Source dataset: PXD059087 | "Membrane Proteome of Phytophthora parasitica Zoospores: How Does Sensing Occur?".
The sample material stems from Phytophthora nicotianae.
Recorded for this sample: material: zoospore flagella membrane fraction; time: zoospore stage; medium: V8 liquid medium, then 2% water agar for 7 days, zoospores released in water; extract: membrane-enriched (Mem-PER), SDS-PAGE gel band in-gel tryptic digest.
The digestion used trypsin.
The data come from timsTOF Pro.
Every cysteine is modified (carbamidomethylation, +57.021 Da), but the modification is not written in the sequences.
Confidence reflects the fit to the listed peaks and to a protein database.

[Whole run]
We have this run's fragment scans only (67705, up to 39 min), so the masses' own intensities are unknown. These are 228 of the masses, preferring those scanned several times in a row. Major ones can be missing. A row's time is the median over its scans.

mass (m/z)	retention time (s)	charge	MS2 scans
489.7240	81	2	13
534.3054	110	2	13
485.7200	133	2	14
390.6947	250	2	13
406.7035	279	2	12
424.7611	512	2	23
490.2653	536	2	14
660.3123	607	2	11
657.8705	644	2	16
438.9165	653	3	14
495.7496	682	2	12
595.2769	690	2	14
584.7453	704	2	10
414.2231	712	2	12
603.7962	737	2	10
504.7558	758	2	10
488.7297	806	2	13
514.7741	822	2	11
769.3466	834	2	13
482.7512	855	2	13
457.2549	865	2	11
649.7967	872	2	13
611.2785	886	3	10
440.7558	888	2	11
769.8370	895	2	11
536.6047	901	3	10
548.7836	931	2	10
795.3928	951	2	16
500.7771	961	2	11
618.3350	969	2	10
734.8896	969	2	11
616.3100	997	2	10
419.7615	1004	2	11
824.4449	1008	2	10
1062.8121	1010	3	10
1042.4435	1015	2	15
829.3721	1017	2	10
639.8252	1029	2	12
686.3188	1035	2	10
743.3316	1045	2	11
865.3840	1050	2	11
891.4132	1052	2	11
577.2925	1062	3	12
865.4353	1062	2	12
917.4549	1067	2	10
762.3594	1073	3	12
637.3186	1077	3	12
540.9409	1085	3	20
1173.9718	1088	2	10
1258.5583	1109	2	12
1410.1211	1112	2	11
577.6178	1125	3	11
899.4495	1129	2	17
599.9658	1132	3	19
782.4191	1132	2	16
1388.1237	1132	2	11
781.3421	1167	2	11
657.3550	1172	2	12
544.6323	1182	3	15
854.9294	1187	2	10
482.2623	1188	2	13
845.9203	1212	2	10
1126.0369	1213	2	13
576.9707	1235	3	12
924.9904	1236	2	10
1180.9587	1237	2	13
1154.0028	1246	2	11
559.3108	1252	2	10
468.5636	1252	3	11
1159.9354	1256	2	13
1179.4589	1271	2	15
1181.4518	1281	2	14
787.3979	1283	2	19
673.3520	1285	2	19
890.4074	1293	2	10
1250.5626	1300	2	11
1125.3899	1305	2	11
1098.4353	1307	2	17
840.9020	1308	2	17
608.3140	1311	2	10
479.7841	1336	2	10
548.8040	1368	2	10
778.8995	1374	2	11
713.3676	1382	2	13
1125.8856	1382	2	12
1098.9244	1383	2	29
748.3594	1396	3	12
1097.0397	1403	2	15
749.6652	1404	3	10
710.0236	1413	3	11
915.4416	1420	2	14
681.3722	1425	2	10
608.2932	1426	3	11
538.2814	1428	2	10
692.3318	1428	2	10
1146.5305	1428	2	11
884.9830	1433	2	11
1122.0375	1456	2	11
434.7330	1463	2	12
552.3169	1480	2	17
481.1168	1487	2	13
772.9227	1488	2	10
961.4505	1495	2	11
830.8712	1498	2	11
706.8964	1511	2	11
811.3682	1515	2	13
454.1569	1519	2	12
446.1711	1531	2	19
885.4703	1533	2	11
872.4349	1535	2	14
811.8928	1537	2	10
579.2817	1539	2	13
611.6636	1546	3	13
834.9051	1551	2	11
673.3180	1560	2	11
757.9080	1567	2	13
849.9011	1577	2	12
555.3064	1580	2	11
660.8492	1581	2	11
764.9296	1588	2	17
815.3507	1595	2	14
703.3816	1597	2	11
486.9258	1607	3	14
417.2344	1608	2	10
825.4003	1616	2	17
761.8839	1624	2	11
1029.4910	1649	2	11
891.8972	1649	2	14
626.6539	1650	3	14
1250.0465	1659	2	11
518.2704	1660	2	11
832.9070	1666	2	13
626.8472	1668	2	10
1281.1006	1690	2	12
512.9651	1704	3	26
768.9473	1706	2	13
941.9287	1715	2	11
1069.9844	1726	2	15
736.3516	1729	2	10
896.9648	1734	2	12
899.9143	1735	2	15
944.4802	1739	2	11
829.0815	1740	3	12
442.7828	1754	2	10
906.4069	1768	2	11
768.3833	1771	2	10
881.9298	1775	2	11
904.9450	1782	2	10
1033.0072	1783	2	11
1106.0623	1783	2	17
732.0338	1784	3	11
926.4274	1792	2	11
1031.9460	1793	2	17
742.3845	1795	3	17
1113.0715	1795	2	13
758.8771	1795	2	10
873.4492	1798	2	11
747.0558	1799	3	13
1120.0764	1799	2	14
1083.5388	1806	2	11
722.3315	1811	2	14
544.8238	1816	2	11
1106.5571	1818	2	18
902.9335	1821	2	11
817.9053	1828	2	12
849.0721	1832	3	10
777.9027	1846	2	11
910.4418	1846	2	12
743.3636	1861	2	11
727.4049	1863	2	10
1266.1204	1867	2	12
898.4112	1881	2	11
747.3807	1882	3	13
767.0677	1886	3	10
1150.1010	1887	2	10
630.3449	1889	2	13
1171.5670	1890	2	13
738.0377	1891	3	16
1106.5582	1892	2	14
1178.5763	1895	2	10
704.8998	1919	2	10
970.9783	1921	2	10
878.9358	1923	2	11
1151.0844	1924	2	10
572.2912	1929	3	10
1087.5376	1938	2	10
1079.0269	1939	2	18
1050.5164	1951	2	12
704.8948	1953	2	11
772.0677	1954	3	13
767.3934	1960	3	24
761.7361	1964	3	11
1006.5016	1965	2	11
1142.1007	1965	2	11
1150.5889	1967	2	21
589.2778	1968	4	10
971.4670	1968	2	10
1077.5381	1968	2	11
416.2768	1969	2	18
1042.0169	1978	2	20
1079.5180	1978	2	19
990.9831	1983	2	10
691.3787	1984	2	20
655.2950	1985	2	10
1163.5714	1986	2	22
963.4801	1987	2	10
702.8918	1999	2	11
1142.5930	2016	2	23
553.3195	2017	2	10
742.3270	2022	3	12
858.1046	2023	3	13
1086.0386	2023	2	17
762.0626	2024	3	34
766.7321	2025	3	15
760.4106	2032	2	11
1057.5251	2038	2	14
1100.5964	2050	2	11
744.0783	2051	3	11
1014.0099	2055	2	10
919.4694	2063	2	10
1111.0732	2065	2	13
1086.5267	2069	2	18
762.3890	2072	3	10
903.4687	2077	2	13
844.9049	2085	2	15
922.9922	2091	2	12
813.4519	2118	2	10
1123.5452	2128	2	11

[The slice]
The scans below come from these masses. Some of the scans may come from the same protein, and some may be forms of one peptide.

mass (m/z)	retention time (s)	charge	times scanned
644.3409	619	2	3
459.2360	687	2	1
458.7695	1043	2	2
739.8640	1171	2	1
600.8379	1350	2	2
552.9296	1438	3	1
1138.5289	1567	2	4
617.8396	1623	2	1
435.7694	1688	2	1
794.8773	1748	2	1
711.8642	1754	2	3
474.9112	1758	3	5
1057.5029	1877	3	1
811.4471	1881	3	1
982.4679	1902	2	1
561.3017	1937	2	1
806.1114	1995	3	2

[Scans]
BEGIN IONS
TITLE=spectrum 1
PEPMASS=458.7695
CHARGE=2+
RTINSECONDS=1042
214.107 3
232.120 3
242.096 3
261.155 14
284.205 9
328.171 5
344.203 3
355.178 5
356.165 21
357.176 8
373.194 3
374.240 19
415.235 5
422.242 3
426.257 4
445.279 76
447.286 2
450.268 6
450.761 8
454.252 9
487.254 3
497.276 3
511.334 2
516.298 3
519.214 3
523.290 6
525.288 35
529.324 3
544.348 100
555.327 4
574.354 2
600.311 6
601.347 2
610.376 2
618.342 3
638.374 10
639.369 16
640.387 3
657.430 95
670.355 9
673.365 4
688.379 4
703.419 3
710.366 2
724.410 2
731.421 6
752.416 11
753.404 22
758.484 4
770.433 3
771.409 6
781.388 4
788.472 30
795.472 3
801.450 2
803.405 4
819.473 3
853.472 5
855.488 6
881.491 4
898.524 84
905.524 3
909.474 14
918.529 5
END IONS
Marked peaks: 261.155 -> y2 +NK, 374.240 -> y3 +I, 445.279 -> y4 +A, 544.348 -> y5 +V, 657.430 -> y6 +I, 788.472 -> y7 +M, 373.194 -> b3 +QMI, 770.433 -> b7, 242.096 -> b2-H2O, 355.178 -> b3-H2O, 356.165 -> b3-NH3, 454.252 -> b4-H2O, 525.288 -> b5-H2O, 638.374 -> b6-H2O, 752.416 -> b7-H2O, 753.404 -> b7-NH3, 344.203 -> int. MIV
Peptide call: QMIVAINK
P(correct): 99%
Source protein: Elongation factor 1-alpha (Tef1, A0A0W8CIL7)
Looks chimeric with: M(+15.99)TFTFGAK [z=2] - 422.242 -> y4, 523.290 -> y5, 670.355 -> y6, 771.409 -> y7

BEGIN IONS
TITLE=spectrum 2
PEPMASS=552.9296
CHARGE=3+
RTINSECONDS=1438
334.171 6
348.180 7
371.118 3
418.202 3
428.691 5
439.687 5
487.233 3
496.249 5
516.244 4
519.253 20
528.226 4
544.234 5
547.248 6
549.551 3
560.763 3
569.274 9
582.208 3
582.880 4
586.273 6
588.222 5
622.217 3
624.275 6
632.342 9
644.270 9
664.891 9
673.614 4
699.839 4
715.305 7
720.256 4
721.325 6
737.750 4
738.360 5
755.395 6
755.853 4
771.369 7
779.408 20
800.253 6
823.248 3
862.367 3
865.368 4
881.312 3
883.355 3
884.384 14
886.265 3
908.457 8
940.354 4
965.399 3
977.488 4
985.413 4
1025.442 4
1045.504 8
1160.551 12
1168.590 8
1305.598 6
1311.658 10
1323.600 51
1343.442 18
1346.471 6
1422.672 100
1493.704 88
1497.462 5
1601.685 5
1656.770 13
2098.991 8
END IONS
Marked peaks: 418.202 -> y4, 519.253 -> y5 +T, 632.342 -> y6 +L, 779.408 -> y7 +F, 908.457 -> y8 +E, 1045.504 -> y9 +H, 1160.551 -> y10 +D, 1323.600 -> y11 +Y, 1422.672 -> y12 +V, 1493.704 -> y13 +A, 334.171 -> b3 +YAV, 439.687 -> b7++, 1025.442 -> b8 +F, 1305.598 -> y11-H2O, 738.360 -> y13-H2O++, 560.763 -> b9-H2O++, 547.248 -> p-NH3+++, 1656.770 -> p
Peptide call: YAVYDHEFLTADGR
P(correct): 99%
Source protein: Actin-depolymerizing factor 7 (AM587_10014740, W2GSY4)

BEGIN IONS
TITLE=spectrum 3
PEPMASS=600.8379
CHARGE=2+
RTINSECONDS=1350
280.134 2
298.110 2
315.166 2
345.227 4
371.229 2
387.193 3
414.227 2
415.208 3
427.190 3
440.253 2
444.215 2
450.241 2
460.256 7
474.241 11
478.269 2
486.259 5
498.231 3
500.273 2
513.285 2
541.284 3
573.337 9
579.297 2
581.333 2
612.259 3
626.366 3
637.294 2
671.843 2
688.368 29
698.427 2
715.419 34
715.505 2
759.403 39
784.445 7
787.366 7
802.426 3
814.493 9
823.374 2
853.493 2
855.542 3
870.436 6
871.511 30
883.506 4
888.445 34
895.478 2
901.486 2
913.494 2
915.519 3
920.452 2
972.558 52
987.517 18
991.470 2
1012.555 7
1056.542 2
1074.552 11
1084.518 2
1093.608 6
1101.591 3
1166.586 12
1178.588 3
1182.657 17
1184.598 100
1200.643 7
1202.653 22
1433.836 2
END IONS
Marked peaks: 474.241 -> y5, 715.419 -> y7 +IK, 814.493 -> y8 +V, 871.511 -> y9 +G, 972.558 -> y10 +T, 1101.591 -> y11 +E, 387.193 -> b4, 486.259 -> b5 +V, 1012.555 -> b10, 478.269 -> y10-NH3++, 581.333 -> b6-H2O, 1093.608 -> b11-H2O, 371.229 -> int. TGVI
Peptide call: VETGVIKPGMVA
P(correct): 99%
Source protein: Elongation factor 1-alpha (Tef1, A0A0W8CIL7)

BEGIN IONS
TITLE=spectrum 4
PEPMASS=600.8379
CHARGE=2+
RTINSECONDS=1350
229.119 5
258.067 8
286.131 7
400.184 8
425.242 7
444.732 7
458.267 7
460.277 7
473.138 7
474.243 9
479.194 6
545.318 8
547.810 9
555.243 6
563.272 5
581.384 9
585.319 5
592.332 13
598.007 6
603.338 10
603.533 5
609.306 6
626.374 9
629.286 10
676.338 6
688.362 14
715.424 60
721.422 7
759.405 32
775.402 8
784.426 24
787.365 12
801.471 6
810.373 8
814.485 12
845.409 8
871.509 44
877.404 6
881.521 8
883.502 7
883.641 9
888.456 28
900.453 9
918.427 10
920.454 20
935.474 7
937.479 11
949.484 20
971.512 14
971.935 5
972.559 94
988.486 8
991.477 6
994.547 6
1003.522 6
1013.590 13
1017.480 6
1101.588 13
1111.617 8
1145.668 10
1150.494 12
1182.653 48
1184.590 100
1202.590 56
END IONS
The same precursor as scan 3 and at about the same time. Recurring here: that scan's y5, y7, y8, y9, y10 and y11.
Marked peaks: 474.243 -> y5, 715.424 -> y7 +IK, 814.485 -> y8 +V, 871.509 -> y9 +G, 972.559 -> y10 +T, 1101.588 -> y11 +E, 229.119 -> b2 +VE, 881.521 -> b9, 1111.617 -> b11 +MV, 994.547 -> b10-H2O, 547.810 -> b11-NH3++, 592.332 -> p-NH3++
Peptide call: VETGVIKPGMVA
P(correct): 99%
Source protein: Elongation factor 1-alpha (Tef1, A0A0W8CIL7)

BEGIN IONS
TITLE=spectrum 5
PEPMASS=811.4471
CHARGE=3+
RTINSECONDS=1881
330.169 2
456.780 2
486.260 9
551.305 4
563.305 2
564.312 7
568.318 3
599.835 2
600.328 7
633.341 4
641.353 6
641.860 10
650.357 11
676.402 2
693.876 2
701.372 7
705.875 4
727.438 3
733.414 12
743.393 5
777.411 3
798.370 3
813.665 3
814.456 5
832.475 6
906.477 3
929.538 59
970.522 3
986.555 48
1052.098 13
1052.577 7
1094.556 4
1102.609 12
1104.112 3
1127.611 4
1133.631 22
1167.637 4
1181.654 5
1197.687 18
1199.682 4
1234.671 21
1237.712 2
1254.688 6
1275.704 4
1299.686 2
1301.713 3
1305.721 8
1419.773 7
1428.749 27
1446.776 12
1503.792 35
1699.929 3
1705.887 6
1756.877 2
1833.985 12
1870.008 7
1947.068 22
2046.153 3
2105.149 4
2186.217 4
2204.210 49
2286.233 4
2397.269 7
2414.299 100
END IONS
Against scan 3, the neutral mass is about 1231.66 Da heavier. The peaks in common include that scan's b5. Shifted by that mass: scan 3's y5 to 1705.887 (y17 here), y7 to 1947.068 (y19 here), y8 to 2046.153 (y20 here), y10 to 2204.210 (y22 here).
Marked peaks: 563.305 -> y5, 733.414 -> y7 +GL, 832.475 -> y8 +V, 929.538 -> y9 +P, 986.555 -> y10 +G, 1133.631 -> y11 +F, 1234.671 -> y12 +T, 1305.721 -> y13 +A, 1705.887 -> y17, 1833.985 -> y18 +K, 1947.068 -> y19 +I, 2046.153 -> y20 +V, 1052.098 -> y21++ +G, 2204.210 -> y22 +T, 1102.609 -> y22++, 330.169 -> b3 +VET, 486.260 -> b5 +GV, 727.438 -> b7 +IK, 1127.611 -> b11, 564.312 -> b11++, 599.835 -> b12++ +A, 1299.686 -> b13 +T, 650.357 -> b13++, 1446.776 -> b14 +F, 1503.792 -> b15 +G, 1699.929 -> b17 +PV, 1870.008 -> b19 +GL, 2286.233 -> b23, 814.456 -> y8-H2O, 693.876 -> y14-H2O++, 2186.217 -> y22-H2O, 641.353 -> b13-H2O++, 1428.749 -> b14-H2O, 743.393 -> b15-H2O++, 970.522 -> b20-NH3++
Peptide call: VETGVIKPGM(+15.99)VATFGPVGLSTEVK
P(correct): 99%
Source protein: Elongation factor 1-alpha (Tef1, A0A0W8CIL7)

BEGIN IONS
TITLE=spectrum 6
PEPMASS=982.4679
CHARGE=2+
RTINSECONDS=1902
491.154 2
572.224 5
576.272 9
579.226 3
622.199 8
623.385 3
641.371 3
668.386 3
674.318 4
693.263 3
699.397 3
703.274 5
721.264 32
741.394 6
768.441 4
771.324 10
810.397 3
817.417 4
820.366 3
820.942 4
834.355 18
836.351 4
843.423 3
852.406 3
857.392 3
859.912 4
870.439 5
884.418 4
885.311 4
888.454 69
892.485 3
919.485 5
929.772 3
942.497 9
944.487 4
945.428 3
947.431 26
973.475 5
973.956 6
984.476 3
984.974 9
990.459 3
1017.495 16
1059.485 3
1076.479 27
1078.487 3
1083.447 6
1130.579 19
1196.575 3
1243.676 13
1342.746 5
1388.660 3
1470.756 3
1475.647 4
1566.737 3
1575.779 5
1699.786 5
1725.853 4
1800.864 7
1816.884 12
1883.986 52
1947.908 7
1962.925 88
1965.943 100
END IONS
Marked peaks: 576.272 -> y5, 888.454 -> y8 +PSK, 1017.495 -> y9 +E, 1130.579 -> y10 +L, 1243.676 -> y11 +I, 1342.746 -> y12 +V, 817.417 -> y14++ +CM, 491.154 -> b5, 622.199 -> b6 +M, 721.264 -> b7 +V, 834.355 -> b8 +I, 947.431 -> b9 +L, 1076.479 -> b10 +E, 1388.660 -> b13 +PSK, 1816.884 -> b17, 870.439 -> y8-H2O, 1699.786 -> b16-H2O, 973.475 -> p-H2O++, 973.956 -> p-NH3++
Peptide call: SGDACMVILEPSKPMTVE
P(correct): 99%
Source protein: Elongation factor 1-alpha (Tef1, A0A0W8CIL7)

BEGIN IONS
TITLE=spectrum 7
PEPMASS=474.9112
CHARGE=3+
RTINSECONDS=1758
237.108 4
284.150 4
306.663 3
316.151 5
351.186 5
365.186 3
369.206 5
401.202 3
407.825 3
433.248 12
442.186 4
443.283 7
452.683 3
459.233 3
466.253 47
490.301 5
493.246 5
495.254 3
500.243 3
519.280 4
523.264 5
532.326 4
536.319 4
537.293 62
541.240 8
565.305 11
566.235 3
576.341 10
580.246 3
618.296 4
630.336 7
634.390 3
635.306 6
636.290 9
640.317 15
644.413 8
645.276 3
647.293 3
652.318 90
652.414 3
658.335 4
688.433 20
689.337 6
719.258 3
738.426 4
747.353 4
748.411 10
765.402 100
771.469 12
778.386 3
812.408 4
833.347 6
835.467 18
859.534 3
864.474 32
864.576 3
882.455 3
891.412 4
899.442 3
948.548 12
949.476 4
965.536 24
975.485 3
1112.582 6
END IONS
Marked peaks: 369.206 -> y3 +GHR, 466.253 -> y4 +P, 537.293 -> y5 +A, 652.318 -> y6 +D, 765.402 -> y7 +I, 864.474 -> y8 +V, 965.536 -> y9 +T, 1112.582 -> y10 +F, 630.336 -> y11++ +F, 658.335 -> b5, 635.306 -> y6-NH3, 541.240 -> b4-H2O, 640.317 -> b5-H2O
Peptide call: YFFTVIDAPGHR
P(correct): 99%
Source protein: Elongation factor 1-alpha (Tef1, A0A0W8CIL7)

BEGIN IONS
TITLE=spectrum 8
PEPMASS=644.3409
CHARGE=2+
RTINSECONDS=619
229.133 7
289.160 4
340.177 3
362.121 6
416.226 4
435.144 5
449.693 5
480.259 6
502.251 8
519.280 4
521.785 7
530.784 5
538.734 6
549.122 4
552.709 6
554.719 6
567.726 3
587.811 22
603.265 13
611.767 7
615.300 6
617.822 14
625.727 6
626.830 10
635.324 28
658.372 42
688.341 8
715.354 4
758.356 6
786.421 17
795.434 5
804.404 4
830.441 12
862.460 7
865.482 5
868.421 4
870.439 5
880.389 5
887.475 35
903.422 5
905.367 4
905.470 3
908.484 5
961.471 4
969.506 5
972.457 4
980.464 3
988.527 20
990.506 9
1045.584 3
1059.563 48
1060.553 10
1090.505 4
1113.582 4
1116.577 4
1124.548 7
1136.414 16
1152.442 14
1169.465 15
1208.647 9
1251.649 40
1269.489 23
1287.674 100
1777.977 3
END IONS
Marked peaks: -
Peptide call: not identified

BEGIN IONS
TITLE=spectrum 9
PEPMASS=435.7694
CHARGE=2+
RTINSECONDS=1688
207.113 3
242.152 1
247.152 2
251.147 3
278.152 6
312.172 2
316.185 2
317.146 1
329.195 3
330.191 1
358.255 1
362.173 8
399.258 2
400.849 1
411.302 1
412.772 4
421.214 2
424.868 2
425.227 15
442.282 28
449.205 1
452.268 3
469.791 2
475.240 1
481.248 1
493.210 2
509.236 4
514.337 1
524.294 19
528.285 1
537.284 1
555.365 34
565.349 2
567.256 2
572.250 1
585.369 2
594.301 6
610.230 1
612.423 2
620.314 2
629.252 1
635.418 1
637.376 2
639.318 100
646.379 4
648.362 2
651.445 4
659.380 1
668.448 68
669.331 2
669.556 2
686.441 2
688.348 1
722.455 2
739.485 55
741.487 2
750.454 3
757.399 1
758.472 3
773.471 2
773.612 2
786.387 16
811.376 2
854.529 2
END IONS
Marked peaks: 329.195 -> y3 +GPR, 442.282 -> y4 +L, 555.365 -> y5 +L, 668.448 -> y6 +L, 739.485 -> y7 +A, 312.172 -> y3-NH3, 722.455 -> y7-NH3, 411.302 -> int. ALLL
Peptide call: MALLLGPR
P(correct): 80%
Source protein: Signal recognition particle receptor subunit beta (L914_18208, W2MGK9), if the peptide is right

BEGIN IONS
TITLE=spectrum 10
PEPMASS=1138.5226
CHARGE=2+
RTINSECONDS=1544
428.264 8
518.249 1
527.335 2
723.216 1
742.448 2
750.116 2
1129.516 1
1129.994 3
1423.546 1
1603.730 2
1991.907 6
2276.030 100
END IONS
Marked peaks: 428.264 -> y4, 527.335 -> y5 +V, 518.249 -> b5, 1129.516 -> p-H2O++, 1129.994 -> p-NH3++, 2276.030 -> p
Peptide call: SSLETEGDDDEQDLSQVPVGR
P(correct): 60%
Source protein: Signal recognition particle receptor subunit beta (L914_18208, W2MGK9), if the peptide is right

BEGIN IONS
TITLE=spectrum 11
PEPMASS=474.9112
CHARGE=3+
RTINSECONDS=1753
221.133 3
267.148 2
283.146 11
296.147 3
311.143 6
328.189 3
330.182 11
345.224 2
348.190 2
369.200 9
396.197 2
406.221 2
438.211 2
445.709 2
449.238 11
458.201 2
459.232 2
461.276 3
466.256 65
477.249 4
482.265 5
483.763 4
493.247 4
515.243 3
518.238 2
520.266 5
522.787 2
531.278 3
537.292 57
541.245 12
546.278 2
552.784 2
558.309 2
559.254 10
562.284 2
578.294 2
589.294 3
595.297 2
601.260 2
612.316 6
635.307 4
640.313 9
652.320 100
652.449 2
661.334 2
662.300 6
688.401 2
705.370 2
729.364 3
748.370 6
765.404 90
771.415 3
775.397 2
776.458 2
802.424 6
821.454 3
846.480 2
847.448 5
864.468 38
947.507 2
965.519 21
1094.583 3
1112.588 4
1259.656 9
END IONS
The same precursor as scan 7 and at about the same time. Shared peaks include that scan's y3, y4, y5, y6, y7, y8, y9 and y10.
Marked peaks: 369.200 -> y3 +GHR, 466.256 -> y4 +P, 537.292 -> y5 +A, 652.320 -> y6 +D, 765.404 -> y7 +I, 864.468 -> y8 +V, 965.519 -> y9 +T, 1112.588 -> y10 +F, 1259.656 -> y11 +F, 311.143 -> b2 +YF, 458.201 -> b3 +F, 559.254 -> b4 +T, 771.415 -> b6 +VI, 520.266 -> y5-NH3, 748.370 -> y7-NH3, 847.448 -> y8-NH3, 947.507 -> y9-H2O, 1094.583 -> y10-H2O, 541.245 -> b4-H2O, 640.313 -> b5-H2O, 283.146 -> a2, 328.189 -> int. VID, 330.182 -> int. FTV-H2O, 348.190 -> int. FTV, 461.276 -> int. FTVI
Peptide call: YFFTVIDAPGHR
P(correct): 99%
Source protein: Elongation factor 1-alpha (Tef1, A0A0W8CIL7)

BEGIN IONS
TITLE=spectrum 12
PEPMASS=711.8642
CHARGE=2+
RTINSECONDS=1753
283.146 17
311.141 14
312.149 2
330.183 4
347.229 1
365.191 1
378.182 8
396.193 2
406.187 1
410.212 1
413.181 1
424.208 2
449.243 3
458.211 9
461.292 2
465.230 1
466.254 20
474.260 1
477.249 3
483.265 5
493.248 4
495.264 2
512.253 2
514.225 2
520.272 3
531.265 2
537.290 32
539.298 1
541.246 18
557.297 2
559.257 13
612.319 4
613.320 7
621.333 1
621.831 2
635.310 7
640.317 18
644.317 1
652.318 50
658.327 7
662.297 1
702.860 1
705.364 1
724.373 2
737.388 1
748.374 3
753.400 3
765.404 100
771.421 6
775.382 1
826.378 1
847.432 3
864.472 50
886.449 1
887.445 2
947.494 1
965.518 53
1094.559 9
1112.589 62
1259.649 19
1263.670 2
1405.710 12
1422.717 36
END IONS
Same neutral mass as scan 7, at another charge and at about the same time. The peaks in common include scan 7's b5, y4, y5, y6, y7, y8, y9 and y10.
Marked peaks: 466.254 -> y4, 537.290 -> y5 +A, 652.318 -> y6 +D, 765.404 -> y7 +I, 864.472 -> y8 +V, 965.518 -> y9 +T, 483.265 -> y9++, 1112.589 -> y10 +F, 1259.649 -> y11 +F, 311.141 -> b2 +YF, 458.211 -> b3 +F, 559.257 -> b4 +T, 658.327 -> b5 +V, 771.421 -> b6 +I, 886.449 -> b7 +D, 520.272 -> y5-NH3, 748.374 -> y7-NH3, 474.260 -> y9-H2O++, 621.333 -> y11-H2O++, 541.246 -> b4-H2O, 640.317 -> b5-H2O, 753.400 -> b6-H2O, 283.146 -> a2, 531.265 -> a4, 702.860 -> p-H2O++, 1422.717 -> p, 378.182 -> int. FFT-H2O, 396.193 -> int. FFT, 495.264 -> int. FFTV
Peptide call: YFFTVIDAPGHR
P(correct): 99%
Source protein: Elongation factor 1-alpha (Tef1, A0A0W8CIL7)

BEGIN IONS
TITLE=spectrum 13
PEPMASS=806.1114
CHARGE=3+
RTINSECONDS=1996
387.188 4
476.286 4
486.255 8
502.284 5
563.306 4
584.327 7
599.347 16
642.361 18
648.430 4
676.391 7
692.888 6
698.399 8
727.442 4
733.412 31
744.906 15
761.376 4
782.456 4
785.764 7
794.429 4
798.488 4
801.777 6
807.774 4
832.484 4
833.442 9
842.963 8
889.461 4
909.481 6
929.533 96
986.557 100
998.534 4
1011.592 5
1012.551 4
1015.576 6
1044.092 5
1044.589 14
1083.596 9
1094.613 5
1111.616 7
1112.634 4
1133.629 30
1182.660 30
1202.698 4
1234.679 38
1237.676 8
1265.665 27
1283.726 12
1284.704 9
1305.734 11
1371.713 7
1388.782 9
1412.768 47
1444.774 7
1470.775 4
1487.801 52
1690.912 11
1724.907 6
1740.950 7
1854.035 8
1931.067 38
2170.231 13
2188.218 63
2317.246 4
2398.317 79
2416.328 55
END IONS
Compared with scan 5, this peptide measures about 16.01 Da lighter. The peaks in common include that scan's y5, y7, y8, y9, y10, y11, y12 and y13. Moved by the same mass, divided by the ion's charge: that scan's b11 to 1111.616, b13++ to 642.361, b15 to 1487.801, b19 to 1854.035, y19 to 1931.067.
Marked peaks: 563.306 -> y5, 676.391 -> y6 +L, 733.412 -> y7 +G, 832.484 -> y8 +V, 929.533 -> y9 +P, 986.557 -> y10 +G, 1133.629 -> y11 +F, 1234.679 -> y12 +T, 1305.734 -> y13 +A, 1931.067 -> y19, 1015.576 -> y20++ +V, 1044.092 -> y21++ +G, 2188.218 -> y22 +T, 1094.613 -> y22++, 2317.246 -> y23 +E, 387.188 -> b4, 486.255 -> b5 +V, 599.347 -> b6 +I, 727.442 -> b7 +K, 1012.551 -> b10 +PGM, 1111.616 -> b11 +V, 1182.660 -> b12 +A, 1283.726 -> b13 +T, 642.361 -> b13++, 1487.801 -> b15 +FG, 1740.950 -> b18 +PVG, 1854.035 -> b19 +L, 2170.231 -> y22-H2O, 1412.768 -> b14-H2O, 1470.775 -> b15-NH3, 2416.328 -> p
Peptide call: VETGVIKPGMVATFGPVGLSTEVK
P(correct): 99%
Source protein: Elongation factor 1-alpha (Tef1, A0A0W8CIL7)

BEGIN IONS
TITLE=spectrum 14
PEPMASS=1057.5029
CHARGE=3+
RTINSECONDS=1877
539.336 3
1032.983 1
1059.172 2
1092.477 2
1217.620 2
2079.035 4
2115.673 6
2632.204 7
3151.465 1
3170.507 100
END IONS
Marked peaks: 539.336 -> y5, 2079.035 -> y18, 1217.620 -> y21++ +ILE, 1092.477 -> b10, 1032.983 -> b19++, 2632.204 -> b23, 3170.507 -> p
Peptide call: SGDACM(+15.99)VILEPSKPM(+15.99)TVESFQEYPPLGR
P(correct): 60%
Source protein: Elongation factor 1-alpha (Tef1, A0A0W8CIL7), if the peptide is right

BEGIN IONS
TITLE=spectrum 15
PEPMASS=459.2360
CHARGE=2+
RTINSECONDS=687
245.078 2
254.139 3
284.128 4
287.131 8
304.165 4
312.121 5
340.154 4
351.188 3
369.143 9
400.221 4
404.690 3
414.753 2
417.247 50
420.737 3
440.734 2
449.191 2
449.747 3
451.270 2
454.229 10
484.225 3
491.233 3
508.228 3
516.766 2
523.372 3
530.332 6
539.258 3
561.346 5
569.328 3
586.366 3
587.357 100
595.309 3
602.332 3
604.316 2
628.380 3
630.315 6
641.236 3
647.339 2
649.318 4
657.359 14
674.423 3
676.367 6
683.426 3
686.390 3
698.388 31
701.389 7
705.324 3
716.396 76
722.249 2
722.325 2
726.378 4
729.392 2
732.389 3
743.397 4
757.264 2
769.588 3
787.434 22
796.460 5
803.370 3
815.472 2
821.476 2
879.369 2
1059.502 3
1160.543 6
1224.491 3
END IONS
Marked peaks: -
Peptide call: not identified

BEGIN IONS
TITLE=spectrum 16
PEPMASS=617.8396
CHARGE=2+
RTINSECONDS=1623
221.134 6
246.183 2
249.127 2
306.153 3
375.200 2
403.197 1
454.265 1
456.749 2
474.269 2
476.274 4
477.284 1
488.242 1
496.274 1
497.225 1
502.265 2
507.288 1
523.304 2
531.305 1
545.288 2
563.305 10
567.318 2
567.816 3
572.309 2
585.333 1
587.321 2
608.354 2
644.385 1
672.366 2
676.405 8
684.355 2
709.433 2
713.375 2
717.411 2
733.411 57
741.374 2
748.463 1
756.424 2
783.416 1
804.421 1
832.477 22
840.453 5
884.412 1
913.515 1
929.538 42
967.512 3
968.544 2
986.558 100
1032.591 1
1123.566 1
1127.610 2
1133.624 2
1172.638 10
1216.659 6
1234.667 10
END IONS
Compared with scan 13, the neutral mass is about 1181.65 Da lighter. Shared peaks include that scan's y5, y7, y8, y9, y10 and y11.
Marked peaks: 246.183 -> y2 +VK, 476.274 -> y4 +TE, 563.305 -> y5 +S, 733.411 -> y7 +GL, 832.477 -> y8 +V, 929.538 -> y9 +P, 986.558 -> y10 +G, 1133.624 -> y11 +F, 567.318 -> y11++, 249.127 -> b2 +TF, 403.197 -> b4 +GP, 502.265 -> b5 +V, 672.366 -> b7 +GL, 545.288 -> y5-H2O, 456.749 -> y9-NH3++, 968.544 -> y10-H2O, 474.269 -> a5, 1234.667 -> p, 454.265 -> int. PVGLS
Peptide call: TFGPVGLSTEVK
P(correct): 99%
Source protein: Elongation factor 1-alpha (Tef1, A0A0W8CIL7)

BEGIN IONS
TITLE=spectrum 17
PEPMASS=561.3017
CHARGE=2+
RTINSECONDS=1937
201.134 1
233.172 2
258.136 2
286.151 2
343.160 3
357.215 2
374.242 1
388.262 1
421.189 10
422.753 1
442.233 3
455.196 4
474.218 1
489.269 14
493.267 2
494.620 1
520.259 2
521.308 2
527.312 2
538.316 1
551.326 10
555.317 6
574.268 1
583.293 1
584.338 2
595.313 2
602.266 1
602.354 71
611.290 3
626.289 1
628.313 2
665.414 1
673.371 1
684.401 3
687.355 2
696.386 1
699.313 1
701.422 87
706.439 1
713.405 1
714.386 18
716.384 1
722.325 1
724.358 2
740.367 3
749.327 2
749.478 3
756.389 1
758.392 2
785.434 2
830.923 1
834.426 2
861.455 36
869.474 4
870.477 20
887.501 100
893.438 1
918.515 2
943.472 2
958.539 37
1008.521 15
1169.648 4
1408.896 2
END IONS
Marked peaks: 374.242 -> y3 +NLK, 489.269 -> y4 +D, 602.354 -> y5 +L, 701.422 -> y6 +V, 887.501 -> y7 +W, 958.539 -> y8 +A, 421.189 -> b3 +YAW, 520.259 -> b4 +V, 357.215 -> y3-NH3, 584.338 -> y5-H2O, 684.401 -> y6-NH3, 870.477 -> y7-NH3, 343.160 -> int. LDN, 442.233 -> int. VLDN
Peptide call: YAWVLDNLK
P(correct): 99%
Source protein: Elongation factor 1-alpha (Tef1, A0A0W8CIL7)

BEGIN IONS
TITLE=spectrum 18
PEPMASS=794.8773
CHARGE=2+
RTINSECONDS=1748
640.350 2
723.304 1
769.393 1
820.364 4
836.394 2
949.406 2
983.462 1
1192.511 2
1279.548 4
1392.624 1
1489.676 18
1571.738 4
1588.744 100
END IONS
Marked peaks: 820.364 -> y7, 949.406 -> y8 +E, 1192.511 -> y10 +GW, 1279.548 -> y11 +S, 1392.624 -> y12 +I, 1489.676 -> y13 +P, 640.350 -> b6, 769.393 -> b7 +E, 1588.744 -> p
Peptide call: VPISGWEGDNMIDR
P(correct): 90%
Source protein: Elongation factor 1-alpha (Tef1, A0A0W8CIL7)

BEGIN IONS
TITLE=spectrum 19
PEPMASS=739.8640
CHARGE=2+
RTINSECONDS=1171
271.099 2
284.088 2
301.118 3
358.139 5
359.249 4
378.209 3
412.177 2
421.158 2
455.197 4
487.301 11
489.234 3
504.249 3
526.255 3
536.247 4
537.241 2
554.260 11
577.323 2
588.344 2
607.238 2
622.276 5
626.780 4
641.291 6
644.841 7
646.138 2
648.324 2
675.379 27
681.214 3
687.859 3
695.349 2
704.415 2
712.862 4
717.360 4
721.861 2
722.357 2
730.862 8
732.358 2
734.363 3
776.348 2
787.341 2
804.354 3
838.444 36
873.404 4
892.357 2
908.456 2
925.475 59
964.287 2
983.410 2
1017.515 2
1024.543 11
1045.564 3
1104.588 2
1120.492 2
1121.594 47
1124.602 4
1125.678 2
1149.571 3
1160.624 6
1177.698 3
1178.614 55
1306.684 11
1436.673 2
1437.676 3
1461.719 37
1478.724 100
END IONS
Marked peaks: 487.301 -> y5, 588.344 -> y6 +T, 675.379 -> y7 +S, 838.444 -> y8 +Y, 925.475 -> y9 +S, 1024.543 -> y10 +V, 1121.594 -> y11 +P, 1178.614 -> y12 +G, 1306.684 -> y13 +Q, 301.118 -> b3 +DGQ, 358.139 -> b4 +G, 455.197 -> b5 +P, 554.260 -> b6 +V, 641.291 -> b7 +S, 804.354 -> b8 +Y, 1120.492 -> b12, 908.456 -> y9-NH3, 1104.588 -> y11-NH3, 1160.624 -> y12-H2O, 644.841 -> y13-H2O++, 284.088 -> b3-NH3, 536.247 -> b6-H2O, 537.241 -> b6-NH3, 787.341 -> b8-NH3, 730.862 -> p-H2O++, 1478.724 -> p
Peptide call: DGQGPVSYSTGAAIR
P(correct): 99%
Source protein: Bardet-Biedl syndrome 1 protein (AM587_10016725, A0A0W8C0V4)

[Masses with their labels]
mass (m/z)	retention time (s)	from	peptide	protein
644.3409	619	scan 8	unknown	-
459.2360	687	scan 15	unknown	-
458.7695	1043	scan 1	QMIVAINK	Tef1
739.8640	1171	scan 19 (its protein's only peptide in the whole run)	DGQGPVSYSTGAAIR	Bardet-Biedl syndrome 1 protein (A0A0W8C0V4) (rests on one peptide)
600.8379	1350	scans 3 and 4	VETGVIKPGMVA	Tef1
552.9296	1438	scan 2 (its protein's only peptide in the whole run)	YAVYDHEFLTADGR	Actin-depolymerizing factor 7 (W2GSY4) (rests on one peptide)
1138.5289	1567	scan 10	SSLETEGDDDEQDLSQVPVGR (uncertain)	Signal recognition particle receptor subunit beta (W2MGK9), if the peptide is right
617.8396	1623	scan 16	TFGPVGLSTEVK	Tef1
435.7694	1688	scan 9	MALLLGPR (uncertain)	Signal recognition particle receptor subunit beta (W2MGK9), if the peptide is right
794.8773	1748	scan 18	VPISGWEGDNMIDR	Tef1
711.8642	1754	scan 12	YFFTVIDAPGHR	Tef1
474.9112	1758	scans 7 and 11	YFFTVIDAPGHR	Tef1
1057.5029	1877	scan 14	SGDACM(+15.99)VILEPSKPM(+15.99)TVESFQEYPPLGR (uncertain)	Tef1, if the peptide is right
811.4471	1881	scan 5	VETGVIKPGM(+15.99)VATFGPVGLSTEVK	Tef1
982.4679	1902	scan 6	SGDACMVILEPSKPMTVE	Tef1
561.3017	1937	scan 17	YAWVLDNLK	Tef1
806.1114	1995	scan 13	VETGVIKPGMVATFGPVGLSTEVK	Tef1

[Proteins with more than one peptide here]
- Scans 1, 3, 4, 5, 6, 7, 11, 12, 13, 16, 17 and 18: 8 peptides of Elongation factor 1-alpha (Tef1, A0A0W8CIL7). These scans cover residues 56-64, 85-96, 147-154, 191-204, 255-278 and 384-401 of its 443 residues. Scan 14 may belong here too.